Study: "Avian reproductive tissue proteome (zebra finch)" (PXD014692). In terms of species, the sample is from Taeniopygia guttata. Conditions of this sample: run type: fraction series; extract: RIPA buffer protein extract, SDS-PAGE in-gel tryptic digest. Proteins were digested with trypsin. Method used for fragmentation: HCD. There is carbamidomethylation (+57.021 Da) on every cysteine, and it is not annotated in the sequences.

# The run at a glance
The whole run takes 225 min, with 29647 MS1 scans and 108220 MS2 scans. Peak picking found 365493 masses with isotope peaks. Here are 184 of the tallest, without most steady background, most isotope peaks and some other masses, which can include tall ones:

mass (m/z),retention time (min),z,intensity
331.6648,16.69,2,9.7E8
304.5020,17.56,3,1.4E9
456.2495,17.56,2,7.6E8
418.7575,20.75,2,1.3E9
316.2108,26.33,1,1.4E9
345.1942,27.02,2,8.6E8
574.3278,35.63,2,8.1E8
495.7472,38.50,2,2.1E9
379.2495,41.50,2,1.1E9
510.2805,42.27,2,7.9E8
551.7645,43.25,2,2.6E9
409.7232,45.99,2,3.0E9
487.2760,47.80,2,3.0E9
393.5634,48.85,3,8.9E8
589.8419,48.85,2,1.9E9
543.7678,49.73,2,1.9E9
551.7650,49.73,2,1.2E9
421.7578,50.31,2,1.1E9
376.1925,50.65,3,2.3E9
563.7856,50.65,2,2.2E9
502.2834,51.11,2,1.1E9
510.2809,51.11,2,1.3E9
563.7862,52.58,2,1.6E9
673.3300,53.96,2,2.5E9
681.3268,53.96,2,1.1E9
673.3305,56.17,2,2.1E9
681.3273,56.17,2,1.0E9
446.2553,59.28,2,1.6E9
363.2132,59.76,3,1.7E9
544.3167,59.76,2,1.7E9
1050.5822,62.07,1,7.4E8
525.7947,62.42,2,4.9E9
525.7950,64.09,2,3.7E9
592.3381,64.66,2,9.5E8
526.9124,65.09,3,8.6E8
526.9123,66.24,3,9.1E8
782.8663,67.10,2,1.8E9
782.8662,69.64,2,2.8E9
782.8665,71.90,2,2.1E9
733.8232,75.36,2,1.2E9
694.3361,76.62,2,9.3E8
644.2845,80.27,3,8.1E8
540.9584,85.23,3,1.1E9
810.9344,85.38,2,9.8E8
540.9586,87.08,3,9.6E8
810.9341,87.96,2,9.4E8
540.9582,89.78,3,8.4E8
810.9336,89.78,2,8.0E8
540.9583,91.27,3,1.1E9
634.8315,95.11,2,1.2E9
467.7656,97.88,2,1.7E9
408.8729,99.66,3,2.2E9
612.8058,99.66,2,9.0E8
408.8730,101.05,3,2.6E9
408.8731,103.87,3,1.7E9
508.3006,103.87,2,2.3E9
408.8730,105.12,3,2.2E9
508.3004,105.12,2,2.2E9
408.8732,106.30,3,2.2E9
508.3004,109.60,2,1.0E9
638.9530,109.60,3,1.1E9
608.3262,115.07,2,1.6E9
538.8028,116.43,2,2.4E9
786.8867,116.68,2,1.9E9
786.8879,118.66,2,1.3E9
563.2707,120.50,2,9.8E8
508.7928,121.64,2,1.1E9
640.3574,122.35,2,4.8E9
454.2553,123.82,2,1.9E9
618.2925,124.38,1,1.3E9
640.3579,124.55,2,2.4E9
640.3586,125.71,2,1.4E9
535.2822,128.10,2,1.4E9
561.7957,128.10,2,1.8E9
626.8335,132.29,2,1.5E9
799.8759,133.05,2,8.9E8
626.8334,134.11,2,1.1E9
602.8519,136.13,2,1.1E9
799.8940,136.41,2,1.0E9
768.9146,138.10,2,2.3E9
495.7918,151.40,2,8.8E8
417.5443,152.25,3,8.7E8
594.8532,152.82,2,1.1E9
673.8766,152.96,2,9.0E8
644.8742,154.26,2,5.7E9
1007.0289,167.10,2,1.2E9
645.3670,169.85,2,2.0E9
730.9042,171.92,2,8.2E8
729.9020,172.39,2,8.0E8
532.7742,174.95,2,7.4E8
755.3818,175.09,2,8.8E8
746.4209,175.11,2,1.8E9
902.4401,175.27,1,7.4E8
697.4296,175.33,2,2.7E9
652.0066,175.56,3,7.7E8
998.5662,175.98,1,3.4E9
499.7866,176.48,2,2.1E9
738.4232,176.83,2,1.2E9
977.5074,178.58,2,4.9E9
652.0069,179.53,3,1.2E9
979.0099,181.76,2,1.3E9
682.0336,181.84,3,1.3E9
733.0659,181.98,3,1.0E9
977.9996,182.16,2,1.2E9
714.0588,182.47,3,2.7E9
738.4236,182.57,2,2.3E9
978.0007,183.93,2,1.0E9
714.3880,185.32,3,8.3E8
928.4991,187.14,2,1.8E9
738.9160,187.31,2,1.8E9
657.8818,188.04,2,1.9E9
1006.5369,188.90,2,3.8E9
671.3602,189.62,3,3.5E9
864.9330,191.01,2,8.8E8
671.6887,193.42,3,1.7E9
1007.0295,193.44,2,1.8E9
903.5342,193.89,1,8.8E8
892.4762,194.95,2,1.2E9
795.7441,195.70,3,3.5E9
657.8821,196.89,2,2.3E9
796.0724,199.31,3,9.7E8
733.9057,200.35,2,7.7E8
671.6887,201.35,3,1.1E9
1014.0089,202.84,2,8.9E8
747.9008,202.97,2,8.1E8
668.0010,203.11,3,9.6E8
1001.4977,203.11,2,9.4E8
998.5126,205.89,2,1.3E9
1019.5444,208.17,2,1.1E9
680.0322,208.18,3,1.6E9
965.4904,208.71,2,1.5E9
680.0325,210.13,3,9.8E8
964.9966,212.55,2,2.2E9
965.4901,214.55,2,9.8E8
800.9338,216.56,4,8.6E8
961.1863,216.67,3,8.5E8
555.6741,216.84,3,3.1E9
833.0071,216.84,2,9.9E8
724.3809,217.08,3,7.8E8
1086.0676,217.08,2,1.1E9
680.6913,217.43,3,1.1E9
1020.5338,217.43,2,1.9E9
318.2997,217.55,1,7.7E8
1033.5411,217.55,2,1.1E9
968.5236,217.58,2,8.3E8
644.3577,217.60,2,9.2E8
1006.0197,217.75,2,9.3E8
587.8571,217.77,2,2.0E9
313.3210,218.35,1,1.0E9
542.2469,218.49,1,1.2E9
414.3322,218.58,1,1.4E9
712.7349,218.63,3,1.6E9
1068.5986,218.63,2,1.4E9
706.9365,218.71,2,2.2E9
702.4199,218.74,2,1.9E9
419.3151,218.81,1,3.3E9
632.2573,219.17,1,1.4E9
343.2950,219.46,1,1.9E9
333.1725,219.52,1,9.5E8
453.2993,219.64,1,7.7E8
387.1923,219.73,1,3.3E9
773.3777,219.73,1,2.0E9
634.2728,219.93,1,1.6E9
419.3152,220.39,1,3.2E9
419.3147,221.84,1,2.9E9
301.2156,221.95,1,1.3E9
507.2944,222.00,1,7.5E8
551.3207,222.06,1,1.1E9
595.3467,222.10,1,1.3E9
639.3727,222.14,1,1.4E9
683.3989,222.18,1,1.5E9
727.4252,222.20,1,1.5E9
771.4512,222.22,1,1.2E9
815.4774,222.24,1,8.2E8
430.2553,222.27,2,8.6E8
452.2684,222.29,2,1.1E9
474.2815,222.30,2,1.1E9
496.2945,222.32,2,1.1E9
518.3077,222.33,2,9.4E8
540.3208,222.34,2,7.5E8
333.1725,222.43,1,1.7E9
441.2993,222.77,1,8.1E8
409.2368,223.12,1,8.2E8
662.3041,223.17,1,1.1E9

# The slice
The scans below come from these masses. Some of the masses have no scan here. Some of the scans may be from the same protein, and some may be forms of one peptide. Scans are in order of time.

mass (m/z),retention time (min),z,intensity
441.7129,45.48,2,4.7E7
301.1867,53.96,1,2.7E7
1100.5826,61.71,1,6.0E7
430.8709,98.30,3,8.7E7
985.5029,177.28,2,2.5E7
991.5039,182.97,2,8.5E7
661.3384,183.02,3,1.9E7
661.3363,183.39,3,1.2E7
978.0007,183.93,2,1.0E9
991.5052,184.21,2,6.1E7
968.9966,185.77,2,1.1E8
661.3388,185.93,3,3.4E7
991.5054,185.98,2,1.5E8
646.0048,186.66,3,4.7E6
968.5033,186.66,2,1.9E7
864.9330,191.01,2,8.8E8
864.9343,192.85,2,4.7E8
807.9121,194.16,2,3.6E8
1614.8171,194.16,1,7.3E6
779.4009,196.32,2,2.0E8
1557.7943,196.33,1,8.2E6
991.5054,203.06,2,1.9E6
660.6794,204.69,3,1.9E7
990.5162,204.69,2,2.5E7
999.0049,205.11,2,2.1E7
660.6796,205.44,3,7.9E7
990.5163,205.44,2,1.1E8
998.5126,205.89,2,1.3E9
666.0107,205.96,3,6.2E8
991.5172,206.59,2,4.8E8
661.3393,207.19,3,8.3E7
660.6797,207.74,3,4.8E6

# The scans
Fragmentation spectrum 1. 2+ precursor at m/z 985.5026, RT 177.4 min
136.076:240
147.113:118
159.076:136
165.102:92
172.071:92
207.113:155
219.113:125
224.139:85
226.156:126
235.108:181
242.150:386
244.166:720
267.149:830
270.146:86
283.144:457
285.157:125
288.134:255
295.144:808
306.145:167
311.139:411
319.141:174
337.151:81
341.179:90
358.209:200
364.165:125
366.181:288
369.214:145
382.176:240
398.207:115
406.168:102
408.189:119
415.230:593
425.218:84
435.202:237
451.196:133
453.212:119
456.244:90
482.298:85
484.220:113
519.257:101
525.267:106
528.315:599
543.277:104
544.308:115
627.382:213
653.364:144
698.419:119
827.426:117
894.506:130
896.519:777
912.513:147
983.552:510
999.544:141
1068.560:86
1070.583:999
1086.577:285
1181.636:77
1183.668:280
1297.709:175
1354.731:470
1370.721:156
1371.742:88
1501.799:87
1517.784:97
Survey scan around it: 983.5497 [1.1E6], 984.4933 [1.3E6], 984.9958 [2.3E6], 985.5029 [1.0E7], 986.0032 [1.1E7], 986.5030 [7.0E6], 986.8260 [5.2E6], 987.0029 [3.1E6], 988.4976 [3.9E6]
Best hit: no confident match

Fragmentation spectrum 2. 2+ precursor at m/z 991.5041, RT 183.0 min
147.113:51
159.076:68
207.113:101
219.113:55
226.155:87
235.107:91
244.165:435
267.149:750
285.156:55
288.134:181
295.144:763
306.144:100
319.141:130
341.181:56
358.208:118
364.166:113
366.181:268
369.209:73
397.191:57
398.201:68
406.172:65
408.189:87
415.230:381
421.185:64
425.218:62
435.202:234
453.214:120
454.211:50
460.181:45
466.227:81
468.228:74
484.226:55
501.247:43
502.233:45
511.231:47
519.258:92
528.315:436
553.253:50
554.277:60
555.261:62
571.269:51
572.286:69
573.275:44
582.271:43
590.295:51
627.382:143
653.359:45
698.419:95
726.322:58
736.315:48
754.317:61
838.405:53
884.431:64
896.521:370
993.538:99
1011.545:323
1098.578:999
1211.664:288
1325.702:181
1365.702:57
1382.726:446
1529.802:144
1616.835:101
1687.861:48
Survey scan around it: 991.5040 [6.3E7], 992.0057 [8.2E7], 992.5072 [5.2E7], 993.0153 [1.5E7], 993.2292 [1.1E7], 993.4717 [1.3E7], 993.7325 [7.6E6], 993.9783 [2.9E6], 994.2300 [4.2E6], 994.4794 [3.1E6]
Best hit: FFASFGNLSS[Formyl]PTAVLGNPK [0.90]
Matched peaks: 147.11 (y1); 244.17 (y2); 358.21 (y3); 415.23 (y4); 528.32 (y5); 627.38 (y6); 698.42 (y7); 896.52 (y9); 1011.55 (y10); 1098.58 (y11); 1211.66 (y12); 1325.70 (y13); 1382.73 (y14); 1529.80 (y15); 1616.84 (y16); 1687.86 (y17); 295.14 (b2); 366.18 (b3); 453.21 (b4); 884.43 (b8); 226.16 (y2-H2O); 341.18 (y3-NH3); 398.20 (y4-NH3); 993.54 (y10-H2O); 1365.70 (y14-NH3); 435.20 (b4-H2O); 582.27 (b5-H2O); 754.32 (b7-NH3); 267.15 (a2); 425.22 (a4); 159.08 (internal-AS); 207.11 (internal-SF-CO); 219.11 (internal-FA); 235.11 (internal-SF); 285.16 (internal-GNL); 288.13 (internal-FAS-H2O); 306.14 (internal-FAS); 319.14 (internal-FGN); 406.17 (internal-SFGN)

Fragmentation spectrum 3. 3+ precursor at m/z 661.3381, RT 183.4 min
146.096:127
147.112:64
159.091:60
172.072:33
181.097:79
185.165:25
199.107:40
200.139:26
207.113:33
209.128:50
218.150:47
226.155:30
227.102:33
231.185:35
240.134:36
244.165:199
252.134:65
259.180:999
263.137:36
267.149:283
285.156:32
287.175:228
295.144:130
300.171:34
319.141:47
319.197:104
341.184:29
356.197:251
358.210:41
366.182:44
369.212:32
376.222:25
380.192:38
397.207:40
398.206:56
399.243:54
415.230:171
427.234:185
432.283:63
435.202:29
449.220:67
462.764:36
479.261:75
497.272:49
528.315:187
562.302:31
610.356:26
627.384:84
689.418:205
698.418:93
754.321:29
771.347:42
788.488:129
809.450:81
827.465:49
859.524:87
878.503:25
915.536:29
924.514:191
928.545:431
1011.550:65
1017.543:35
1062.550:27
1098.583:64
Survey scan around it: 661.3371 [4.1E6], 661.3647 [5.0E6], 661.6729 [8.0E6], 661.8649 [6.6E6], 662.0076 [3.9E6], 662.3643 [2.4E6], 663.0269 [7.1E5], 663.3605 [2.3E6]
The same neutral mass as scan 2, in a different charge state and at about the same time. A modification may sit on another residue here, which would move the fragments between the two sites. Shared peaks include scan 2's y2, y3, y4, y5, y6, y7, y10 and y11.
Best hit: FFASFGNLSSPT[Formyl]AVLGNPK [0.90]
Matched peaks: 147.11 (y1); 244.17 (y2); 358.21 (y3); 415.23 (y4); 528.32 (y5); 627.38 (y6); 698.42 (y7); 827.47 (y8); 924.51 (y9); 462.76 (y9(2+)); 1011.55 (y10); 1098.58 (y11); 295.14 (b2); 366.18 (b3); 771.35 (b7); 226.16 (y2-H2O); 341.18 (y3-NH3); 398.21 (y4-NH3); 610.36 (y6-NH3); 809.45 (y8-H2O); 497.27 (y10-H2O(2+)); 435.20 (b4-H2O); 754.32 (b7-NH3); 267.15 (a2); 285.16 (internal-GNL); 319.14 (internal-FGN); 397.21 (internal-PT[Formyl]AV)

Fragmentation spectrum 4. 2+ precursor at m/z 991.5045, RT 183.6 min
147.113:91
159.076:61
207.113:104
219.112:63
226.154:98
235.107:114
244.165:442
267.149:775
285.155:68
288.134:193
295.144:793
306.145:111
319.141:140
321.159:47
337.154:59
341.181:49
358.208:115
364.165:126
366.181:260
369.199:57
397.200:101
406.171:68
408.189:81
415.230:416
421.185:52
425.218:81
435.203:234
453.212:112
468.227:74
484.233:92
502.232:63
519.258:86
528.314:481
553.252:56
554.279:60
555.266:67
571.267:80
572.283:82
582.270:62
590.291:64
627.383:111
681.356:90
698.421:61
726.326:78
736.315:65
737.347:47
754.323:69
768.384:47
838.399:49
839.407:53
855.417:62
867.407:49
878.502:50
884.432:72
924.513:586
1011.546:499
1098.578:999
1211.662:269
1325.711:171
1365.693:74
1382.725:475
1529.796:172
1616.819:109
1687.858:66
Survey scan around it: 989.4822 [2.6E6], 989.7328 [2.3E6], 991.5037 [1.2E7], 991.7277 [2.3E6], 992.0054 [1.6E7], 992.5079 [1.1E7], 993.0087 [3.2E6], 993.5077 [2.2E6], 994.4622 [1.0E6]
The same precursor as scan 2. A modification may sit on another residue here, which would move the fragments between the two sites. The peaks in common include scan 2's y10, y11, y12, y13, y14, y15, y16 and y17.
Best hit: FFASFGNLSSPT[Formyl]AVLGNPK [0.80]; FFASFGNLSS[Formyl]PTAVLGNPK [0.05]
Matched peaks under the best match: 147.11 (y1); 244.17 (y2); 358.21 (y3); 415.23 (y4); 528.31 (y5); 627.38 (y6); 698.42 (y7); 924.51 (y9); 1011.55 (y10); 1098.58 (y11); 1211.66 (y12); 1325.71 (y13); 1382.73 (y14); 1529.80 (y15); 1616.82 (y16); 1687.86 (y17); 295.14 (b2); 366.18 (b3); 453.21 (b4); 884.43 (b8); 226.15 (y2-H2O); 341.18 (y3-NH3); 1365.69 (y14-NH3); 435.20 (b4-H2O); 582.27 (b5-H2O); 754.32 (b7-NH3); 867.41 (b8-NH3); 267.15 (a2); 425.22 (a4); 159.08 (internal-AS); 207.11 (internal-SF-CO); 219.11 (internal-FA); 235.11 (internal-SF); 285.16 (internal-GNL); 288.13 (internal-FAS-H2O); 306.15 (internal-FAS); 319.14 (internal-FGN); 406.17 (internal-SFGN)

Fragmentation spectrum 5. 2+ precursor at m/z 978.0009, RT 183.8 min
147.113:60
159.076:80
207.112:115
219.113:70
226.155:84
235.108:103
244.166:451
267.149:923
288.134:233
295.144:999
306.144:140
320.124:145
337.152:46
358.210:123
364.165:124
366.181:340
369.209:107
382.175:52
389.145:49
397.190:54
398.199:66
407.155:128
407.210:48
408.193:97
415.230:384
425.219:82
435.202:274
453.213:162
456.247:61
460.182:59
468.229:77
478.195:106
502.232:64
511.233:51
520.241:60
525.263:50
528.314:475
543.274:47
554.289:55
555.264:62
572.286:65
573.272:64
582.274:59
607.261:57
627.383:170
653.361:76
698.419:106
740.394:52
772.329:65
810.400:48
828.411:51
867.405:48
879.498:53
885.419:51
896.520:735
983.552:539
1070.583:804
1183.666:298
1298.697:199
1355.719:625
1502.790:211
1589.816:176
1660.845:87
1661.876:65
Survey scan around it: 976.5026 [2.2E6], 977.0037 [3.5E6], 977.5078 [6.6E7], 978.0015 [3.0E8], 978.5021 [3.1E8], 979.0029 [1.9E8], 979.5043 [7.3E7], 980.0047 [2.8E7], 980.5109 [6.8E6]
Against scan 3, this peptide measures about 27.01 Da lighter. Shared peaks include that scan's b3, y1, y2, y3, y4, y5, y6 and y7.
Best hit: FFASFGN[Deamidated]LSSPTAVLGNPK [0.99]
Matched peaks: 147.11 (y1); 244.17 (y2); 358.21 (y3); 415.23 (y4); 528.31 (y5); 627.38 (y6); 698.42 (y7); 896.52 (y9); 983.55 (y10); 1070.58 (y11); 1183.67 (y12); 1298.70 (y13); 1355.72 (y14); 1502.79 (y15); 1589.82 (y16); 1660.85 (y17); 295.14 (b2); 366.18 (b3); 453.21 (b4); 772.33 (b7); 885.42 (b8); 226.16 (y2-H2O); 398.20 (y4-NH3); 879.50 (y9-NH3); 435.20 (b4-H2O); 582.27 (b5-H2O); 867.41 (b8-H2O); 267.15 (a2); 425.22 (a4); 159.08 (internal-AS); 207.11 (internal-SF-CO); 219.11 (internal-FA); 235.11 (internal-SF); 288.13 (internal-FAS-H2O); 306.14 (internal-FAS); 320.12 (internal-FGN[Deamidated]); 407.16 (internal-SFGN[Deamidated])

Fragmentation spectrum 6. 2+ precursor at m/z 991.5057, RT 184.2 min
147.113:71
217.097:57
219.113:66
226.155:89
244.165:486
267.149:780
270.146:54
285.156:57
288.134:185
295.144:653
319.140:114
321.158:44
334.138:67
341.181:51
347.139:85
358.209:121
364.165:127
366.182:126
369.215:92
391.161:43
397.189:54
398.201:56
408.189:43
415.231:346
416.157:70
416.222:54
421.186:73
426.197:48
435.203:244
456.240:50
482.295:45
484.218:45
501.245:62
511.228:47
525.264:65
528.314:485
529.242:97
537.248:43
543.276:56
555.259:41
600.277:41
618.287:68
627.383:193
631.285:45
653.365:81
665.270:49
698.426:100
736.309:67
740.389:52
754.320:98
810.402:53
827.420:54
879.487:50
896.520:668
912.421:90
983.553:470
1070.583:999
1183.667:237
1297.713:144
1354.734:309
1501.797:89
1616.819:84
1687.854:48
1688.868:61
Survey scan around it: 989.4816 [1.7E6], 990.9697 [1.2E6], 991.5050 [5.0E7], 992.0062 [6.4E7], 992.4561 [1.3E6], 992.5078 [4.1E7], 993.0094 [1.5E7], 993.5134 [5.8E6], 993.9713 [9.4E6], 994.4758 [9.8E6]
Same precursor as scan 2. A modification may sit on another residue here, which would move the fragments between the two sites. Shared peaks include that scan's y3, y4, y5, y6, y7, y9, y16 and y17.
Best hit: FFAS[Formyl]FGNLSSPTAVLGNPK [0.80]
Matched peaks: 147.11 (y1); 244.17 (y2); 358.21 (y3); 415.23 (y4); 528.31 (y5); 627.38 (y6); 698.43 (y7); 896.52 (y9); 983.55 (y10); 1070.58 (y11); 1183.67 (y12); 1297.71 (y13); 1354.73 (y14); 1501.80 (y15); 1616.82 (y16); 1687.85 (y17); 295.14 (b2); 366.18 (b3); 912.42 (b8); 226.16 (y2-H2O); 341.18 (y3-NH3); 398.20 (y4-NH3); 879.49 (y9-NH3); 267.15 (a2); 219.11 (internal-FA); 270.15 (internal-PTA); 285.16 (internal-GNL); 319.14 (internal-FGN); 334.14 (internal-FAS[Formyl]); 369.22 (internal-PTAV); 391.16 (internal-AS[Formyl]FG); 482.30 (internal-PTAVL); 1688.87 (y17 13C)

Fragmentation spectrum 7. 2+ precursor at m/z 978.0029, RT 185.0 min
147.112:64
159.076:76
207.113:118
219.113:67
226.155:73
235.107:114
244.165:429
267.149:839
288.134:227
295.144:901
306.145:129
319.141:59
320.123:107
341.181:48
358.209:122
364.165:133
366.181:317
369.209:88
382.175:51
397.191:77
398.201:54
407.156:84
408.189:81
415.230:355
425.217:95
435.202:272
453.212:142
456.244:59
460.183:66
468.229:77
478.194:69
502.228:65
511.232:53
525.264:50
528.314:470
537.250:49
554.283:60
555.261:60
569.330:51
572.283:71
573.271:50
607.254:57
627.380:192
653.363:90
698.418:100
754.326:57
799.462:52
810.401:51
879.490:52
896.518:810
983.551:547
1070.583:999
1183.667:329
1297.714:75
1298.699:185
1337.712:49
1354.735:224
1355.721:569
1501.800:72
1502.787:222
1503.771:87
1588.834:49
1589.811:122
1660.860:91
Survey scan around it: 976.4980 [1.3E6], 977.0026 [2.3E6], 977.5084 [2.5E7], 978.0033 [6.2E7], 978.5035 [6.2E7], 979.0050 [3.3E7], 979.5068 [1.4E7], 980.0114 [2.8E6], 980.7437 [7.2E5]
The same precursor as scan 5. The peaks in common include scan 5's y10, y11, y12, y13, y14, y15, y16 and y17.
Best hit: FFASFGN[Deamidated]LSSPTAVLGNPK [0.95]
Matched peaks: 147.11 (y1); 244.17 (y2); 358.21 (y3); 415.23 (y4); 528.31 (y5); 627.38 (y6); 698.42 (y7); 799.46 (y8); 896.52 (y9); 983.55 (y10); 1070.58 (y11); 1183.67 (y12); 1298.70 (y13); 1355.72 (y14); 1502.79 (y15); 1589.81 (y16); 1660.86 (y17); 295.14 (b2); 366.18 (b3); 453.21 (b4); 226.16 (y2-H2O); 341.18 (y3-NH3); 398.20 (y4-NH3); 879.49 (y9-NH3); 1337.71 (y14-H2O); 435.20 (b4-H2O); 754.33 (b7-H2O); 267.15 (a2); 425.22 (a4); 159.08 (internal-AS); 207.11 (internal-SF-CO); 219.11 (internal-FA); 235.11 (internal-SF); 288.13 (internal-FAS-H2O); 306.15 (internal-FAS); 320.12 (internal-FGN[Deamidated]); 407.16 (internal-SFGN[Deamidated])

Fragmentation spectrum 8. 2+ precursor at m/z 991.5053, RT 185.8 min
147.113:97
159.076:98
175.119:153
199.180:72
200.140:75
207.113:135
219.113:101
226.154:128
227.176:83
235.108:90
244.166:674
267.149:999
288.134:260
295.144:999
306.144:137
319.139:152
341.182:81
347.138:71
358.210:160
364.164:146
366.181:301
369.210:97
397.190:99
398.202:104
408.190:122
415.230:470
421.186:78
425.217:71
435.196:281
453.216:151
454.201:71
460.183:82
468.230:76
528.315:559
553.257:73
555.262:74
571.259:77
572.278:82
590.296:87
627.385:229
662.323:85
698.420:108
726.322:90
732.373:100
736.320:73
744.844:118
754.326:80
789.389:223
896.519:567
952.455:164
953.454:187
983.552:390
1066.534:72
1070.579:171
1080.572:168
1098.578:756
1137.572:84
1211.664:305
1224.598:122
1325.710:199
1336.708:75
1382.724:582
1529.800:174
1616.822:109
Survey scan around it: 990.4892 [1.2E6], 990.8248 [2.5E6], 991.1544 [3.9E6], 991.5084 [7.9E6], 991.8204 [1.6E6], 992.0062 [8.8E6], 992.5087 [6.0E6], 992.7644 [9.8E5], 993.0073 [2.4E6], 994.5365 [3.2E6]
Same precursor as scan 2, but 3 min later. A modification may sit on another residue here, which would move the fragments between the two sites. Shared peaks include that scan's y7, y9, y11, y12, y13, y14, y15 and y16.
Best hit: FFASFGNLS[Formyl]SPTAVLGNPK [0.85]; FFASFGNLSS[Formyl]PTAVLGNPK [0.05]
Matched peaks under the best match: 147.11 (y1); 244.17 (y2); 358.21 (y3); 415.23 (y4); 528.32 (y5); 627.39 (y6); 698.42 (y7); 896.52 (y9); 983.55 (y10); 1098.58 (y11); 1211.66 (y12); 1325.71 (y13); 1382.72 (y14); 1529.80 (y15); 1616.82 (y16); 295.14 (b2); 366.18 (b3); 453.22 (b4); 226.15 (y2-H2O); 341.18 (y3-NH3); 398.20 (y4-NH3); 1080.57 (y11-H2O); 754.33 (b7-NH3); 267.15 (a2); 425.22 (a4); 159.08 (internal-AS); 207.11 (internal-SF-CO); 219.11 (internal-FA); 235.11 (internal-SF); 288.13 (internal-FAS-H2O); 306.14 (internal-FAS); 319.14 (internal-FGN)

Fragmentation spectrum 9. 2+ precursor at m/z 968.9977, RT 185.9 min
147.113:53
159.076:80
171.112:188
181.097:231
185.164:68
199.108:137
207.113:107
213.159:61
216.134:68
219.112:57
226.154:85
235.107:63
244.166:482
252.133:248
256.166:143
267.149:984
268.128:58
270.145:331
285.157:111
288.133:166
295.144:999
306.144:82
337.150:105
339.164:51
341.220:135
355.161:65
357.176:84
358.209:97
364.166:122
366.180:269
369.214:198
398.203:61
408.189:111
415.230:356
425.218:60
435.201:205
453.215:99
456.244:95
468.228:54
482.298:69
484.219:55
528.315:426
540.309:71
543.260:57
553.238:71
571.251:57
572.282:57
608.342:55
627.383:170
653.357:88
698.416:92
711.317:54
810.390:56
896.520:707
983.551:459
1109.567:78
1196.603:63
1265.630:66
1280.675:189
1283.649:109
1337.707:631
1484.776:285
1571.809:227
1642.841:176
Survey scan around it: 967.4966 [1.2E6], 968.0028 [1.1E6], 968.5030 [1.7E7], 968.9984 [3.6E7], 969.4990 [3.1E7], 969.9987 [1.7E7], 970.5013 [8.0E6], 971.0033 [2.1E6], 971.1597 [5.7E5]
Against scan 5, this peptide measures about 18.01 Da lighter. The peaks in common include scan 5's y2, y3, y4, y5, y6, y7, y9 and y10. Moved by the same mass: scan 5's y13 to 1280.68, y14 to 1337.71, y15 to 1484.78, y16 to 1571.81, y17 to 1642.84.
Best hit: FFASFGN[Ammonia-loss]LSSPTAVLGNPK [0.70]
Matched peaks: 147.11 (y1); 244.17 (y2); 358.21 (y3); 415.23 (y4); 528.32 (y5); 627.38 (y6); 698.42 (y7); 896.52 (y9); 983.55 (y10); 1280.68 (y13); 1337.71 (y14); 1484.78 (y15); 1571.81 (y16); 1642.84 (y17); 295.14 (b2); 366.18 (b3); 453.22 (b4); 226.15 (y2-H2O); 398.20 (y4-NH3); 435.20 (b4-H2O); 267.15 (a2); 425.22 (a4); 159.08 (internal-AS); 171.11 (internal-AV); 181.10 (internal-PT-H2O); 185.16 (internal-VL-CO); 199.11 (internal-PT); 207.11 (internal-SF-CO); 213.16 (internal-VL); 219.11 (internal-FA); 235.11 (internal-SF); 252.13 (internal-PTA-H2O); 268.13 (internal-GN[Ammonia-loss]L); 270.15 (internal-PTA); 285.16 (internal-LGN); 288.13 (internal-FAS-H2O); 306.14 (internal-FAS); 341.22 (internal-AVLG); 355.16 (internal-GN[Ammonia-loss]LS); 357.18 (internal-SPTA); 369.21 (internal-PTAV); 482.30 (internal-PTAVL)

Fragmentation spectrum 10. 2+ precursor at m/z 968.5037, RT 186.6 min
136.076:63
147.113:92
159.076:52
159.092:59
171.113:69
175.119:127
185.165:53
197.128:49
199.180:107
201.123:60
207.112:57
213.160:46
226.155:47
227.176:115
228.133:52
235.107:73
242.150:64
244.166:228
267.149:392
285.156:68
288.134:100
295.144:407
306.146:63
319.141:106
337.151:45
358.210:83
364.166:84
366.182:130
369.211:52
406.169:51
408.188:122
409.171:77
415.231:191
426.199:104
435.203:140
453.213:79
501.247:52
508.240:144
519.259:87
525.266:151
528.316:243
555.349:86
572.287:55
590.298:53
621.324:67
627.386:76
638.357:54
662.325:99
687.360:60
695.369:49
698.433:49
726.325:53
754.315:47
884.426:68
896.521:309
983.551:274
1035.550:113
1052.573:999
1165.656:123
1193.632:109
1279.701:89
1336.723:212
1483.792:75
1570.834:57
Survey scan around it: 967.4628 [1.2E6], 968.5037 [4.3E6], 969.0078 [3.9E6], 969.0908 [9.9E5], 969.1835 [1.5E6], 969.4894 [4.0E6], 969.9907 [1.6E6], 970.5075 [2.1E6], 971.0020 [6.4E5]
Compared with scan 5, this peptide measures about 18.99 Da lighter. Recurring here: that scan's y1, y2, y3, y4, y5, y6, y9 and y10. Moved by the same mass: that scan's y13 to 1279.70, y14 to 1336.72, y15 to 1483.79, y16 to 1570.83.
Best hit: FFASFGNLS[Dehydrated]SPTAVLGNPK [0.90]
Matched peaks: 147.11 (y1); 244.17 (y2); 358.21 (y3); 415.23 (y4); 528.32 (y5); 627.39 (y6); 896.52 (y9); 983.55 (y10); 1052.57 (y11); 1165.66 (y12); 1279.70 (y13); 1336.72 (y14); 1483.79 (y15); 1570.83 (y16); 295.14 (b2); 366.18 (b3); 453.21 (b4); 884.43 (b8); 226.16 (y2-H2O); 1035.55 (y11-NH3); 435.20 (b4-H2O); 754.32 (b7-NH3); 267.15 (a2); 159.08 (internal-AS); 171.11 (internal-AV); 185.17 (internal-VL-CO); 207.11 (internal-SF-CO); 213.16 (internal-VL); 228.13 (internal-NL); 235.11 (internal-SF); 285.16 (internal-GNL); 288.13 (internal-FAS-H2O); 306.15 (internal-FAS); 319.14 (internal-FGN); 369.21 (internal-PTAV)

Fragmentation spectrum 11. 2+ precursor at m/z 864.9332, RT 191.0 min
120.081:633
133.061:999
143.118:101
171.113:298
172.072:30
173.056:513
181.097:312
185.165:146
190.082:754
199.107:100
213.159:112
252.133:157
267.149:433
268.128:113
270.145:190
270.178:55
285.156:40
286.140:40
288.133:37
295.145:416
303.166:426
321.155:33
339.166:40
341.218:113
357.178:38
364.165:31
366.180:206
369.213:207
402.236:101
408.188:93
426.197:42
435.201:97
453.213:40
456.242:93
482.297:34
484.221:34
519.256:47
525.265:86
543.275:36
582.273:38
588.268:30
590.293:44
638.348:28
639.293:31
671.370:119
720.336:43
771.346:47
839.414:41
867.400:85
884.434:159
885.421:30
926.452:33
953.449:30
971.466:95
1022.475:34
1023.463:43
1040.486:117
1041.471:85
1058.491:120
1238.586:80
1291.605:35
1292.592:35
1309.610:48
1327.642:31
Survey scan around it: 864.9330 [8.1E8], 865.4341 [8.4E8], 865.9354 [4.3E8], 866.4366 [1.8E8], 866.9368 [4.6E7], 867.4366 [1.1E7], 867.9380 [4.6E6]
Relative to scan 10, this peptide measures about 207.14 Da lighter. Recurring here: scan 10's b2, b3, b4 and b8.
Best hit: FFASFGNLSSPTAVLGN [0.99]
Matched peaks: 133.06 (y1); 190.08 (y2); 303.17 (y3); 402.24 (y4); 671.37 (y7); 295.15 (b2); 366.18 (b3); 453.21 (b4); 771.35 (b7); 884.43 (b8); 971.47 (b9); 1058.49 (b10); 1327.64 (b13); 172.07 (y2-H2O); 173.06 (y2-NH3); 285.16 (y3-H2O); 286.14 (y3-NH3); 456.24 (y5-NH3); 435.20 (b4-H2O); 582.27 (b5-H2O); 639.29 (b6-H2O); 867.40 (b8-NH3); 953.45 (b9-H2O); 1040.49 (b10-H2O); 1041.47 (b10-NH3); 1238.59 (b12-H2O); 1309.61 (b13-H2O); 267.15 (a2); 143.12 (internal-AV-CO); 171.11 (internal-AV); 181.10 (internal-PT-H2O); 185.17 (internal-VL-CO); 199.11 (internal-PT); 213.16 (internal-VL); 252.13 (internal-PTA-H2O); 270.15 (internal-PTA); 341.22 (internal-AVLG); 357.18 (internal-SPTA); 369.21 (internal-PTAV); 482.30 (internal-PTAVL); 120.08 (imm F)

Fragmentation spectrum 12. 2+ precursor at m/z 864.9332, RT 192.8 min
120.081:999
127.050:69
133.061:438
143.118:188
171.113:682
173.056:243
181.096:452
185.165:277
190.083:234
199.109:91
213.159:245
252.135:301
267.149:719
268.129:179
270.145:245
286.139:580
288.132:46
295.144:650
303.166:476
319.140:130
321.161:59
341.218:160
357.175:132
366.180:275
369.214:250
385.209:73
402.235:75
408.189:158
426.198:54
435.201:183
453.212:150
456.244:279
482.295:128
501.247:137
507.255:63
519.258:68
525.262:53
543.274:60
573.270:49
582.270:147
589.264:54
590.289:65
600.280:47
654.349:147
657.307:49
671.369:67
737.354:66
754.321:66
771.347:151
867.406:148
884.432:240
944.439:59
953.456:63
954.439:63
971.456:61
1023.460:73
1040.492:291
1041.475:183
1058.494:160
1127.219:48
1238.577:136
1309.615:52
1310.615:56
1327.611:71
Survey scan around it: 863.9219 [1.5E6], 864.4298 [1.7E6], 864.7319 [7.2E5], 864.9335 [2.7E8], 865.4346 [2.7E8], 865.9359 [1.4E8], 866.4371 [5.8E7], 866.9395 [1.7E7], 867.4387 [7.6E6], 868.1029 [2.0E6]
The same precursor as scan 11, but 2 min later. Recurring here: that scan's b8, b9, b10, y1, y2, y3, y4 and y7.
Best hit: FFASFGNLSSPTAVLGN [0.99]
Matched peaks: 133.06 (y1); 190.08 (y2); 303.17 (y3); 402.24 (y4); 671.37 (y7); 295.14 (b2); 366.18 (b3); 453.21 (b4); 600.28 (b5); 657.31 (b6); 771.35 (b7); 884.43 (b8); 971.46 (b9); 1058.49 (b10); 1327.61 (b13); 173.06 (y2-NH3); 286.14 (y3-NH3); 385.21 (y4-NH3); 456.24 (y5-NH3); 654.35 (y7-NH3); 435.20 (b4-H2O); 582.27 (b5-H2O); 754.32 (b7-NH3); 867.41 (b8-NH3); 953.46 (b9-H2O); 954.44 (b9-NH3); 1040.49 (b10-H2O); 1041.48 (b10-NH3); 1238.58 (b12-H2O); 1309.62 (b13-H2O); 1310.62 (b13-NH3); 267.15 (a2); 143.12 (internal-AV-CO); 171.11 (internal-AV); 181.10 (internal-PT-H2O); 185.17 (internal-VL-CO); 199.11 (internal-PT); 213.16 (internal-VL); 252.14 (internal-PTA-H2O); 270.15 (internal-PTA); 319.14 (internal-FGN); 341.22 (internal-AVLG); 357.18 (internal-SPTA); 369.21 (internal-PTAV); 482.30 (internal-PTAVL); 120.08 (imm F)

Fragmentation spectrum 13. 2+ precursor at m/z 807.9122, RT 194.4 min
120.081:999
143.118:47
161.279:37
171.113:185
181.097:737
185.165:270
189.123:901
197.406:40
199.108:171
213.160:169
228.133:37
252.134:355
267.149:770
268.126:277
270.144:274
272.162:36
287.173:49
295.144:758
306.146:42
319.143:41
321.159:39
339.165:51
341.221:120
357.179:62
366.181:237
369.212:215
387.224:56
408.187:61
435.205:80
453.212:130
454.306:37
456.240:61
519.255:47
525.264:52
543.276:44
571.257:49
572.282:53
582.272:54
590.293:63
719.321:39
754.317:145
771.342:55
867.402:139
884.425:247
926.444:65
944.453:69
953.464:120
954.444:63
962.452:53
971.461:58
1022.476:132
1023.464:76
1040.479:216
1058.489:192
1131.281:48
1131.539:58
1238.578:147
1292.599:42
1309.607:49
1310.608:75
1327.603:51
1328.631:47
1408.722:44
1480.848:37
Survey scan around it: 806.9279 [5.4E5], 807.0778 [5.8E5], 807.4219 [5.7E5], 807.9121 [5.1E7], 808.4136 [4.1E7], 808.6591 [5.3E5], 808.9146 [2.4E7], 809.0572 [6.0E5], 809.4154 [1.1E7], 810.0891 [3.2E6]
Against scan 11, this peptide measures about 114.04 Da lighter. Recurring here: that scan's b2, b3, b4, b7, b8, b9 and b10. Moved by the same mass: scan 11's y3 to 189.12 (y2 here).
Best hit: FFASFGNLSSPTAVLG [0.99]
Matched peaks: 189.12 (y2); 295.14 (b2); 366.18 (b3); 453.21 (b4); 771.34 (b7); 884.43 (b8); 971.46 (b9); 1058.49 (b10); 171.11 (y2-H2O); 435.21 (b4-H2O); 582.27 (b5-H2O); 754.32 (b7-NH3); 867.40 (b8-NH3); 954.44 (b9-NH3); 1040.48 (b10-H2O); 1238.58 (b12-H2O); 1309.61 (b13-H2O); 1310.61 (b13-NH3); 267.15 (a2); 181.10 (internal-PT-H2O); 185.17 (internal-VL-CO); 199.11 (internal-PT); 213.16 (internal-VL); 228.13 (internal-NL); 252.13 (internal-PTA-H2O); 270.14 (internal-PTA); 272.16 (internal-TAV); 306.15 (internal-FAS); 357.18 (internal-SPTA); 369.21 (internal-PTAV); 120.08 (imm F)

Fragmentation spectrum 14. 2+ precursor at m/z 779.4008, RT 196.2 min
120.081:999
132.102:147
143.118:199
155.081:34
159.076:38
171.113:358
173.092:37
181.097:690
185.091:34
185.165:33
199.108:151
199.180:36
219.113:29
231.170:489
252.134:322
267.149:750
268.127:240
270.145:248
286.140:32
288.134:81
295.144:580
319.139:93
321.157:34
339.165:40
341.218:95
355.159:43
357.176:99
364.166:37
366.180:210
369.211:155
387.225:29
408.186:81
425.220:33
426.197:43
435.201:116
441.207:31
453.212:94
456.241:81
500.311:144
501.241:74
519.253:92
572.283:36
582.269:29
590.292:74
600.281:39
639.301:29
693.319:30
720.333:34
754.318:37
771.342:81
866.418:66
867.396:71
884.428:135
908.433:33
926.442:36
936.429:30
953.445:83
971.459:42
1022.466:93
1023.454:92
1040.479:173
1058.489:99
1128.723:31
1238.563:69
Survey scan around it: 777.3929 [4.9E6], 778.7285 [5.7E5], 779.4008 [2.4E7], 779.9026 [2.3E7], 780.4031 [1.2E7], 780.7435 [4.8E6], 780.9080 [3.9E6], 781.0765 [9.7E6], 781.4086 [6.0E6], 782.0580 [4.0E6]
Against scan 13, this peptide measures about 57.02 Da lighter. Shared peaks include that scan's b2, b3, b4, b7, b8, b9 and b10. Shifted by that mass: that scan's y2 to 132.10 (y1 here).
Best hit: FFASFGNLSSPTAVL [0.99]
Matched peaks: 132.10 (y1); 231.17 (y2); 500.31 (y5); 295.14 (b2); 366.18 (b3); 453.21 (b4); 600.28 (b5); 771.34 (b7); 884.43 (b8); 971.46 (b9); 1058.49 (b10); 435.20 (b4-H2O); 582.27 (b5-H2O); 754.32 (b7-NH3); 866.42 (b8-H2O); 867.40 (b8-NH3); 953.45 (b9-H2O); 1040.48 (b10-H2O); 267.15 (a2); 425.22 (a4); 572.28 (a5); 143.12 (internal-AV-CO); 155.08 (internal-TA-H2O); 159.08 (internal-AS); 171.11 (internal-AV); 173.09 (internal-TA); 181.10 (internal-PT-H2O); 185.09 (internal-SP); 199.11 (internal-PT); 219.11 (internal-FA); 252.13 (internal-PTA-H2O); 268.13 (internal-SPT-H2O); 270.15 (internal-PTA); 286.14 (internal-SPT); 319.14 (internal-FGN); 357.18 (internal-SPTA); 369.21 (internal-PTAV); 120.08 (imm F)

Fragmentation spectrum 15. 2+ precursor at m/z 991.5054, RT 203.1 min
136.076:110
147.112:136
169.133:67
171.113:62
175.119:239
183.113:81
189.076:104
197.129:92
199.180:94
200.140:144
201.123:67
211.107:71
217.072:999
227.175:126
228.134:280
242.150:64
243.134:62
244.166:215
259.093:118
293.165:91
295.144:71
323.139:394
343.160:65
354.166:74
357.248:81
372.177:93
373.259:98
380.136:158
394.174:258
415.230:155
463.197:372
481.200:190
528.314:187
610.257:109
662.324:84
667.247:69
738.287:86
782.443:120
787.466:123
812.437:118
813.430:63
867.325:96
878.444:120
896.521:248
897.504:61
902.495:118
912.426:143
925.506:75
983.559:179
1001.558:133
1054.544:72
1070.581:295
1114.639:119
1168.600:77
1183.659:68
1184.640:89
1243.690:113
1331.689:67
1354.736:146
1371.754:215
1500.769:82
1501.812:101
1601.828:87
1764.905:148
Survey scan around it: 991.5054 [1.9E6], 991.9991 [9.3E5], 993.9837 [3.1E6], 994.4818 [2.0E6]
The same precursor as scan 8, but 17 min later. A modification may sit on another residue here, which would move the fragments between the two sites. Shared peaks include that scan's y1, y2, y4, y5, y9 and y10.
Best hit: [Formyl]-FFASFGNLSSPTAVLGNPK [0.85]
Matched peaks: 147.11 (y1); 244.17 (y2); 415.23 (y4); 528.31 (y5); 896.52 (y9); 983.56 (y10); 1070.58 (y11); 1183.66 (y12); 1354.74 (y14); 1501.81 (y15); 323.14 (b2); 394.17 (b3); 481.20 (b4); 912.43 (b8); 782.44 (y8-NH3); 463.20 (b4-H2O); 610.26 (b5-H2O); 295.14 (a2)

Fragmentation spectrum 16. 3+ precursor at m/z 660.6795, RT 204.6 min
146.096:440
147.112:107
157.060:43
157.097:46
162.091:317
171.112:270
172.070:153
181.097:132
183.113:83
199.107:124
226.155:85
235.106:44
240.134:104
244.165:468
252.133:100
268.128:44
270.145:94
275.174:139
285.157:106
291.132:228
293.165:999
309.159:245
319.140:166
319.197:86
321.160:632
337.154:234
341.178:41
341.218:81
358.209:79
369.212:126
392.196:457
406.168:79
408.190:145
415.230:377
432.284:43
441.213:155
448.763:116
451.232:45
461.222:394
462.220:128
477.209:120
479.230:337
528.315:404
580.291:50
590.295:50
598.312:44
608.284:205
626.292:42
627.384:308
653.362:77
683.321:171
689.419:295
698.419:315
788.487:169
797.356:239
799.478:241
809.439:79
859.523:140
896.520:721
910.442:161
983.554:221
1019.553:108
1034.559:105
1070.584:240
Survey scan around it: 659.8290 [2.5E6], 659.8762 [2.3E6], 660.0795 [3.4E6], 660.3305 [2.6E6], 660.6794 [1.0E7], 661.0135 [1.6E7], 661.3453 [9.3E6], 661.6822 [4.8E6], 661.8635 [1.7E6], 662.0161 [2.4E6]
Against scan 3, the neutral mass is about 1.98 Da lighter. Shared peaks include scan 3's y1, y2, y3, y4, y5, y6 and y7.
Best hit: [Delta:H(2)C(2)]-FFASFGNLSSPTAVLGNPK [0.90]
Matched peaks: 147.11 (y1); 244.17 (y2); 358.21 (y3); 415.23 (y4); 528.32 (y5); 627.38 (y6); 698.42 (y7); 799.48 (y8); 896.52 (y9); 448.76 (y9(2+)); 983.55 (y10); 1070.58 (y11); 321.16 (b2); 392.20 (b3); 479.23 (b4); 626.29 (b5); 683.32 (b6); 797.36 (b7); 910.44 (b8); 226.16 (y2-H2O); 341.18 (y3-NH3); 461.22 (b4-H2O); 608.28 (b5-H2O); 146.10 (a1); 293.17 (a2); 451.23 (a4); 171.11 (internal-AV); 172.07 (internal-GN); 181.10 (internal-PT-H2O); 199.11 (internal-PT); 235.11 (internal-SF); 252.13 (internal-PTA-H2O); 270.15 (internal-PTA); 285.16 (internal-GNL); 319.14 (internal-FGN); 341.22 (internal-AVLG); 369.21 (internal-PTAV)

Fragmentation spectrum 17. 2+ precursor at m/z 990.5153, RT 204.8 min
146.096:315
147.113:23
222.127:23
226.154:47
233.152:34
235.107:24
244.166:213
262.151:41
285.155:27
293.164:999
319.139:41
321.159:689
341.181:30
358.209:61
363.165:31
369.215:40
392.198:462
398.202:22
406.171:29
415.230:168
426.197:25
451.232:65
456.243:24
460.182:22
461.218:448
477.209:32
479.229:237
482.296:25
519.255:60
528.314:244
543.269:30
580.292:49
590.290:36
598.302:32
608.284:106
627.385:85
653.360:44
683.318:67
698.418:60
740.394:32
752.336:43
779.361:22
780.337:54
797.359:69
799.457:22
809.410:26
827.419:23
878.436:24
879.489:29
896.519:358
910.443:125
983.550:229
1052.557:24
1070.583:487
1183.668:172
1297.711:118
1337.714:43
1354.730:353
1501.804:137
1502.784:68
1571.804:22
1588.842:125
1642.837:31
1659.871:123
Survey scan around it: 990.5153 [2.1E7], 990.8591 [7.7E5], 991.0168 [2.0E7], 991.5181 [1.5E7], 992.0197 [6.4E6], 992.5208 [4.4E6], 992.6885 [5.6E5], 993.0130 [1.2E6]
The same neutral mass as scan 16, in a different charge state and at about the same time. The peaks in common include that scan's y3, y4, y5, y6, y7, y9, y10 and y11.
Best hit: [Delta:H(2)C(2)]-FFASFGNLSSPTAVLGNPK [0.85]
Matched peaks: 147.11 (y1); 244.17 (y2); 358.21 (y3); 415.23 (y4); 528.31 (y5); 627.39 (y6); 698.42 (y7); 896.52 (y9); 983.55 (y10); 1070.58 (y11); 1183.67 (y12); 1297.71 (y13); 1354.73 (y14); 1501.80 (y15); 1588.84 (y16); 1659.87 (y17); 321.16 (b2); 392.20 (b3); 479.23 (b4); 683.32 (b6); 797.36 (b7); 910.44 (b8); 226.15 (y2-H2O); 341.18 (y3-NH3); 398.20 (y4-NH3); 879.49 (y9-NH3); 1337.71 (y14-NH3); 1571.80 (y16-NH3); 1642.84 (y17-NH3); 461.22 (b4-H2O); 608.28 (b5-H2O); 780.34 (b7-NH3); 146.10 (a1); 293.16 (a2); 451.23 (a4); 235.11 (internal-SF); 285.16 (internal-GNL); 319.14 (internal-FGN); 363.17 (internal-ASFG); 369.22 (internal-PTAV); 406.17 (internal-SFGN); 482.30 (internal-PTAVL)

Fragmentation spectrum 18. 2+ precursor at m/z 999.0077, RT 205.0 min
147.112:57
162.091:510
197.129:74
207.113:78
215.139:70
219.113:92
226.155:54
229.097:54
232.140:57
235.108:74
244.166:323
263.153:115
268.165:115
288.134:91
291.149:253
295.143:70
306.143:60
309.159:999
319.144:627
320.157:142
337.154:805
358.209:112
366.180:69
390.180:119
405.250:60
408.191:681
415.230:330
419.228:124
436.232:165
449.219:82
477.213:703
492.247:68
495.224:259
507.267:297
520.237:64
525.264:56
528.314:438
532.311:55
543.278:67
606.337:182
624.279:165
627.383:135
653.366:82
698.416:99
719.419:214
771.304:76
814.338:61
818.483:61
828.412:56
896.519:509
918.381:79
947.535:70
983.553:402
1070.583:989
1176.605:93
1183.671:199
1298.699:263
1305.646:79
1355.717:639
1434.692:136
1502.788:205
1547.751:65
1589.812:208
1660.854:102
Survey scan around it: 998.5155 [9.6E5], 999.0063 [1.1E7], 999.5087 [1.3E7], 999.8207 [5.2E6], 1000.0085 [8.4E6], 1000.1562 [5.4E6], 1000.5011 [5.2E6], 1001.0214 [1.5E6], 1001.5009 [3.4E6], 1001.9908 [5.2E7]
Best hit: none found

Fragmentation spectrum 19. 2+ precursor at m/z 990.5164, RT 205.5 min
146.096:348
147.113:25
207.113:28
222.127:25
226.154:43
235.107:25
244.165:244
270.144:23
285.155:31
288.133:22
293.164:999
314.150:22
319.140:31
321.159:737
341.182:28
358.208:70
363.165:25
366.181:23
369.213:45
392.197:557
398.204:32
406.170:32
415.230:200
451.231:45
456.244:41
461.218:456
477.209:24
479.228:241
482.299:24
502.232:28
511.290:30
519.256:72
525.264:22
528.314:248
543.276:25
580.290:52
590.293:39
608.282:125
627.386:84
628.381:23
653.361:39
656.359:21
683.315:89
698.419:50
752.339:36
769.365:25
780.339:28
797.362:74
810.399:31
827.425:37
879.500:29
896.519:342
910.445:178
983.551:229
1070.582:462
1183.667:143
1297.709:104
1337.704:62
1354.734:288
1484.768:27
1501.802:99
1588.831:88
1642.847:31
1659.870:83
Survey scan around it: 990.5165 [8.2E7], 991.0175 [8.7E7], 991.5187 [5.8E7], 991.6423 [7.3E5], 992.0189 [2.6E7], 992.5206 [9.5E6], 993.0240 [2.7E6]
Same neutral mass as scan 16, in a different charge state. Recurring here: scan 16's y3, y4, y5, y6, y7, y9, y10 and y11.
Best hit: [Delta:H(2)C(2)]-FFASFGNLSSPTAVLGNPK [0.90]
Matched peaks: 147.11 (y1); 244.17 (y2); 358.21 (y3); 415.23 (y4); 528.31 (y5); 627.39 (y6); 698.42 (y7); 896.52 (y9); 983.55 (y10); 1070.58 (y11); 1183.67 (y12); 1297.71 (y13); 1354.73 (y14); 1501.80 (y15); 1588.83 (y16); 1659.87 (y17); 321.16 (b2); 392.20 (b3); 479.23 (b4); 683.32 (b6); 797.36 (b7); 910.45 (b8); 226.15 (y2-H2O); 341.18 (y3-NH3); 398.20 (y4-NH3); 511.29 (y5-NH3); 879.50 (y9-NH3); 1337.70 (y14-NH3); 1484.77 (y15-NH3); 1642.85 (y17-NH3); 461.22 (b4-H2O); 608.28 (b5-H2O); 780.34 (b7-NH3); 146.10 (a1); 293.16 (a2); 451.23 (a4); 769.37 (a7); 207.11 (internal-SF-CO); 235.11 (internal-SF); 270.14 (internal-PTA); 285.16 (internal-GNL); 319.14 (internal-FGN); 363.17 (internal-ASFG); 369.21 (internal-PTAV); 406.17 (internal-SFGN); 482.30 (internal-PTAVL)

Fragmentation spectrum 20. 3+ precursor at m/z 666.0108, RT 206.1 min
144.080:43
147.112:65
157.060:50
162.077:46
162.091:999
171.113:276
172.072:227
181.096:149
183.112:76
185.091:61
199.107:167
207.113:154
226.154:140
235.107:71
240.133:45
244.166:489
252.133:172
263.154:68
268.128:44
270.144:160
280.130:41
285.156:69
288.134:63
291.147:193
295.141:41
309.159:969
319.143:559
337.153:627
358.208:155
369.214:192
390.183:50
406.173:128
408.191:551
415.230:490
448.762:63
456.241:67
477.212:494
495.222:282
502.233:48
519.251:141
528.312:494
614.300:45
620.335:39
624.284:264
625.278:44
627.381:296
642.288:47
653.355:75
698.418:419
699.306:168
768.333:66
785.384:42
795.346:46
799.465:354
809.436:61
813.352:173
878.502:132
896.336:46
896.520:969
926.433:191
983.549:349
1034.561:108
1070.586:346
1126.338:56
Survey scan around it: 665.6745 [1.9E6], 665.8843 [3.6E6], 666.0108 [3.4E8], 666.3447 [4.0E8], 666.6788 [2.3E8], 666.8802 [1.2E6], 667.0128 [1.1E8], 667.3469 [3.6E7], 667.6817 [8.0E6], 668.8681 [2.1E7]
Against scan 15, this peptide measures about 14.01 Da heavier. The peaks in common include that scan's y1, y2, y4, y5, y9, y10 and y11. Shifted by that mass: that scan's b2 to 337.15, b3 to 408.19, b4 to 495.22, b8 to 926.43.
Best hit: [Acetyl]-FFASFGNLSSPTAVLGNPK [0.90]
Matched peaks: 147.11 (y1); 244.17 (y2); 358.21 (y3); 415.23 (y4); 528.31 (y5); 627.38 (y6); 698.42 (y7); 799.47 (y8); 896.52 (y9); 448.76 (y9(2+)); 983.55 (y10); 1070.59 (y11); 337.15 (b2); 408.19 (b3); 495.22 (b4); 642.29 (b5); 699.31 (b6); 813.35 (b7); 926.43 (b8); 226.15 (y2-H2O); 878.50 (y9-H2O); 319.14 (b2-H2O); 390.18 (b3-H2O); 477.21 (b4-H2O); 624.28 (b5-H2O); 795.35 (b7-H2O); 162.09 (a1); 309.16 (a2); 614.30 (a5); 171.11 (internal-AV); 172.07 (internal-GN); 181.10 (internal-PT-H2O); 185.09 (internal-SP); 199.11 (internal-PT); 207.11 (internal-SF-CO); 235.11 (internal-SF); 252.13 (internal-PTA-H2O); 270.14 (internal-PTA); 285.16 (internal-GNL); 369.21 (internal-PTAV); 406.17 (internal-SFGN)

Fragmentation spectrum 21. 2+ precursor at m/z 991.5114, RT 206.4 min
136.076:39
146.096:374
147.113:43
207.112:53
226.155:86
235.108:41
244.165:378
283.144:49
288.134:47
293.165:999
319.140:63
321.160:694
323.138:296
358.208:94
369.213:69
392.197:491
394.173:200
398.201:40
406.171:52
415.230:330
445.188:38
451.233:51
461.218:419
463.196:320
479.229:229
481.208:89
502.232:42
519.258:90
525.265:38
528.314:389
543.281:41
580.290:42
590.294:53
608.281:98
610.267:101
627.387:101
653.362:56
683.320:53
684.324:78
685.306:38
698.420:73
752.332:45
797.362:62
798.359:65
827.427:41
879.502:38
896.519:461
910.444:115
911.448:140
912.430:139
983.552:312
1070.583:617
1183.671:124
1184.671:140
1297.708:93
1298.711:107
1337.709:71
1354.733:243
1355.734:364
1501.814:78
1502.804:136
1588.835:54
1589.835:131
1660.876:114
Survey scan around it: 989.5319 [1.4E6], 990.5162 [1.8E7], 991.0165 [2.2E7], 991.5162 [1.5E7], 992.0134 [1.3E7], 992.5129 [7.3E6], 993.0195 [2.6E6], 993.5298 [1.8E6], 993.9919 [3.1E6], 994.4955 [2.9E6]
The same precursor as scan 15, but 3 min later. Shared peaks include scan 15's y4, y5, y9, y10, y11, y12, y14 and y15.
Best hit: [Formyl]-FFASFGNLSSPTAVLGNPK [0.85]
Matched peaks: 147.11 (y1); 244.17 (y2); 358.21 (y3); 415.23 (y4); 528.31 (y5); 627.39 (y6); 698.42 (y7); 896.52 (y9); 983.55 (y10); 1070.58 (y11); 1183.67 (y12); 1297.71 (y13); 1354.73 (y14); 1501.81 (y15); 1588.84 (y16); 323.14 (b2); 394.17 (b3); 481.21 (b4); 912.43 (b8); 226.16 (y2-H2O); 398.20 (y4-NH3); 879.50 (y9-NH3); 1337.71 (y14-NH3); 463.20 (b4-H2O); 610.27 (b5-H2O); 207.11 (internal-SF-CO); 235.11 (internal-SF); 319.14 (internal-FGN); 369.21 (internal-PTAV); 406.17 (internal-SFGN); 1184.67 (y12 13C); 1298.71 (y13 13C); 1355.73 (y14 13C)

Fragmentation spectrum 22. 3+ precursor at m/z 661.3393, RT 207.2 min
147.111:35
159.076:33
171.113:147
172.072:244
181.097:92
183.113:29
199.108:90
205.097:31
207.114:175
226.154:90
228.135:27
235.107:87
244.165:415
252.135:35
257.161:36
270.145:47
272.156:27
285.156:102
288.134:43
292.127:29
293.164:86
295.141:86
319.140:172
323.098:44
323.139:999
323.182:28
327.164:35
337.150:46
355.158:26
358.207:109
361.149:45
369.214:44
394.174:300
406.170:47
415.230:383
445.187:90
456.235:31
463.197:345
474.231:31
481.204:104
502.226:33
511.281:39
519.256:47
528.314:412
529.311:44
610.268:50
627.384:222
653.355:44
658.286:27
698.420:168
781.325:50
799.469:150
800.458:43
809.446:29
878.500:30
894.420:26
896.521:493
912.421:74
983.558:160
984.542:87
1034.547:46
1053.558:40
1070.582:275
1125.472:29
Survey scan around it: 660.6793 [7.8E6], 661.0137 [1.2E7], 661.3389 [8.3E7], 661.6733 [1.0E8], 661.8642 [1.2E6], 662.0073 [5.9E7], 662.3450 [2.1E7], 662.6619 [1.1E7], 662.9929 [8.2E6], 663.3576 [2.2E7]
Same neutral mass as scan 8, in a different charge state, but 21 min later. A modification may sit on another residue here, which would move the fragments between the two sites. The peaks in common include that scan's y2, y3, y4, y5, y6, y7, y9 and y10.
Best hit: [Formyl]-FFASFGNLSSPTAVLGNPK [0.85]
Matched peaks: 147.11 (y1); 244.17 (y2); 358.21 (y3); 415.23 (y4); 528.31 (y5); 627.38 (y6); 698.42 (y7); 799.47 (y8); 896.52 (y9); 983.56 (y10); 1070.58 (y11); 323.14 (b2); 394.17 (b3); 481.20 (b4); 912.42 (b8); 226.15 (y2-H2O); 511.28 (y5-NH3); 878.50 (y9-H2O); 1053.56 (y11-NH3); 463.20 (b4-H2O); 610.27 (b5-H2O); 781.33 (b7-H2O); 894.42 (b8-H2O); 295.14 (a2); 159.08 (internal-AS); 171.11 (internal-AV); 172.07 (internal-GN); 181.10 (internal-PT-H2O); 199.11 (internal-PT); 205.10 (internal-FG); 207.11 (internal-SF-CO); 228.14 (internal-NL); 235.11 (internal-SF); 252.14 (internal-PTA-H2O); 270.15 (internal-PTA); 285.16 (internal-GNL); 292.13 (internal-SFG); 319.14 (internal-FGN); 369.21 (internal-PTAV); 406.17 (internal-SFGN)

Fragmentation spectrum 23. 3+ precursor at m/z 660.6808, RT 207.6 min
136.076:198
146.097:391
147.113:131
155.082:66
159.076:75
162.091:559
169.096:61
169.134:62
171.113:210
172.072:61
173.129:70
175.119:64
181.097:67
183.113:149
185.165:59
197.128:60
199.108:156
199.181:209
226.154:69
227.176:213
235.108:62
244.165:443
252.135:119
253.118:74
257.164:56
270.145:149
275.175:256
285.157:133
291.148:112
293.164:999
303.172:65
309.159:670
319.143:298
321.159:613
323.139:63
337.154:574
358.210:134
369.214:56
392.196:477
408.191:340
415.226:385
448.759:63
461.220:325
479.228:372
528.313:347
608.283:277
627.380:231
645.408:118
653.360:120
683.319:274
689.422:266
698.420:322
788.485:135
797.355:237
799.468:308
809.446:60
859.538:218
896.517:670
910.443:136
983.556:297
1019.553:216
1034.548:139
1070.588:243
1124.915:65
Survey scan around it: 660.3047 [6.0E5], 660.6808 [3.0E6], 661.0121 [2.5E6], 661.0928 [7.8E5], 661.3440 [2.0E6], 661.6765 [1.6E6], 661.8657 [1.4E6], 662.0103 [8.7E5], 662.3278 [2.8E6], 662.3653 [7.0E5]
Same neutral mass as scan 19, at another charge, but 2 min later. Recurring here: scan 19's y3, y4, y5, y6, y7, y9, y10 and y11.
Best hit: [Delta:H(2)C(2)]-FFASFGNLSSPTAVLGNPK [0.90]
Matched peaks: 147.11 (y1); 244.17 (y2); 358.21 (y3); 415.23 (y4); 528.31 (y5); 627.38 (y6); 698.42 (y7); 799.47 (y8); 896.52 (y9); 448.76 (y9(2+)); 983.56 (y10); 1070.59 (y11); 321.16 (b2); 392.20 (b3); 479.23 (b4); 683.32 (b6); 797.36 (b7); 910.44 (b8); 226.15 (y2-H2O); 461.22 (b4-H2O); 608.28 (b5-H2O); 146.10 (a1); 293.16 (a2); 159.08 (internal-AS); 171.11 (internal-AV); 172.07 (internal-GN); 181.10 (internal-PT-H2O); 199.11 (internal-PT); 235.11 (internal-SF); 252.14 (internal-PTA-H2O); 270.15 (internal-PTA); 285.16 (internal-GNL); 369.21 (internal-PTAV)

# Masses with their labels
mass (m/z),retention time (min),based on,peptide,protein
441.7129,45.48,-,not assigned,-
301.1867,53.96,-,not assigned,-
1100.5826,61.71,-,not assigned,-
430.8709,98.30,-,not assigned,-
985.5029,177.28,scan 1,not assigned,-
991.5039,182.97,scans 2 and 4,FFASFGNLSS[Formyl]PTAVLGNPK,Hemoglobin subunit beta (B5G106) (or a close relative)
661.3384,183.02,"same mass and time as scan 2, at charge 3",FFASFGNLSS[Formyl]PTAVLGNPK,Hemoglobin subunit beta (B5G106) (or a close relative)
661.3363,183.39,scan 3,FFASFGNLSSPT[Formyl]AVLGNPK,Hemoglobin subunit beta (B5G106) (or a close relative)
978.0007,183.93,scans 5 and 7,FFASFGN[Deamidated]LSSPTAVLGNPK,Hemoglobin subunit beta (B5G106) (or a close relative)
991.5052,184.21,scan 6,FFAS[Formyl]FGNLSSPTAVLGNPK (uncertain),"Hemoglobin subunit beta (B5G106) (or a close relative), if the peptide is right"
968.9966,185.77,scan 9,FFASFGN[Ammonia-loss]LSSPTAVLGNPK (uncertain),"Hemoglobin subunit beta (B5G106) (or a close relative), if the peptide is right"
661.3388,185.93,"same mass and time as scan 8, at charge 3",FFASFGNLS[Formyl]SPTAVLGNPK (site uncertain),Hemoglobin subunit beta (B5G106) (or a close relative)
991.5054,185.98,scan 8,FFASFGNLS[Formyl]SPTAVLGNPK (site uncertain),Hemoglobin subunit beta (B5G106) (or a close relative)
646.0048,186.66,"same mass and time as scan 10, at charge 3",FFASFGNLS[Dehydrated]SPTAVLGNPK,Hemoglobin subunit beta (B5G106) (or a close relative)
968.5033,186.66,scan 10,FFASFGNLS[Dehydrated]SPTAVLGNPK,Hemoglobin subunit beta (B5G106) (or a close relative)
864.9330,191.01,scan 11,FFASFGNLSSPTAVLGN,Hemoglobin subunit beta (B5G106) (or a close relative)
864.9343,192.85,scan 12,FFASFGNLSSPTAVLGN,Hemoglobin subunit beta (B5G106) (or a close relative)
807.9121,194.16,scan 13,FFASFGNLSSPTAVLG,Hemoglobin subunit beta (B5G106) (or a close relative)
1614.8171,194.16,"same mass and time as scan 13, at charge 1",FFASFGNLSSPTAVLG,Hemoglobin subunit beta (B5G106) (or a close relative)
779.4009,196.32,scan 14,FFASFGNLSSPTAVL,Hemoglobin subunit beta (B5G106) (or a close relative)
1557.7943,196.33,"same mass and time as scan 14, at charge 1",FFASFGNLSSPTAVL,Hemoglobin subunit beta (B5G106) (or a close relative)
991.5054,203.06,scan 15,[Formyl]-FFASFGNLSSPTAVLGNPK,Hemoglobin subunit beta (B5G106) (or a close relative)
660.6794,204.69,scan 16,[Delta:H(2)C(2)]-FFASFGNLSSPTAVLGNPK,Hemoglobin subunit beta (B5G106) (or a close relative)
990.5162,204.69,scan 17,[Delta:H(2)C(2)]-FFASFGNLSSPTAVLGNPK,Hemoglobin subunit beta (B5G106) (or a close relative)
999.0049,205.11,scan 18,not assigned,-
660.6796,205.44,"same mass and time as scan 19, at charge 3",[Delta:H(2)C(2)]-FFASFGNLSSPTAVLGNPK,Hemoglobin subunit beta (B5G106) (or a close relative)
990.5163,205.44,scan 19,[Delta:H(2)C(2)]-FFASFGNLSSPTAVLGNPK,Hemoglobin subunit beta (B5G106) (or a close relative)
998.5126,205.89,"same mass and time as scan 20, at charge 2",[Acetyl]-FFASFGNLSSPTAVLGNPK,Hemoglobin subunit beta (B5G106) (or a close relative)
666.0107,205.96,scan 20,[Acetyl]-FFASFGNLSSPTAVLGNPK,Hemoglobin subunit beta (B5G106) (or a close relative)
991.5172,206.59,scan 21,[Formyl]-FFASFGNLSSPTAVLGNPK,Hemoglobin subunit beta (B5G106) (or a close relative)
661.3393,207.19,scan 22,[Formyl]-FFASFGNLSSPTAVLGNPK,Hemoglobin subunit beta (B5G106) (or a close relative)
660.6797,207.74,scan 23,[Delta:H(2)C(2)]-FFASFGNLSSPTAVLGNPK,Hemoglobin subunit beta (B5G106) (or a close relative)

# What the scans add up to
- Scans 2, 3, 4, 5, 7, 8, 10, 11, 12, 13, 14, 15, 16, 17, 19, 20, 21, 22 and 23: 4 peptides of Hemoglobin subunit beta (B5G106). These scans cover residues 42-60 of its 147 residues. Scans 6 and 9 may belong here too.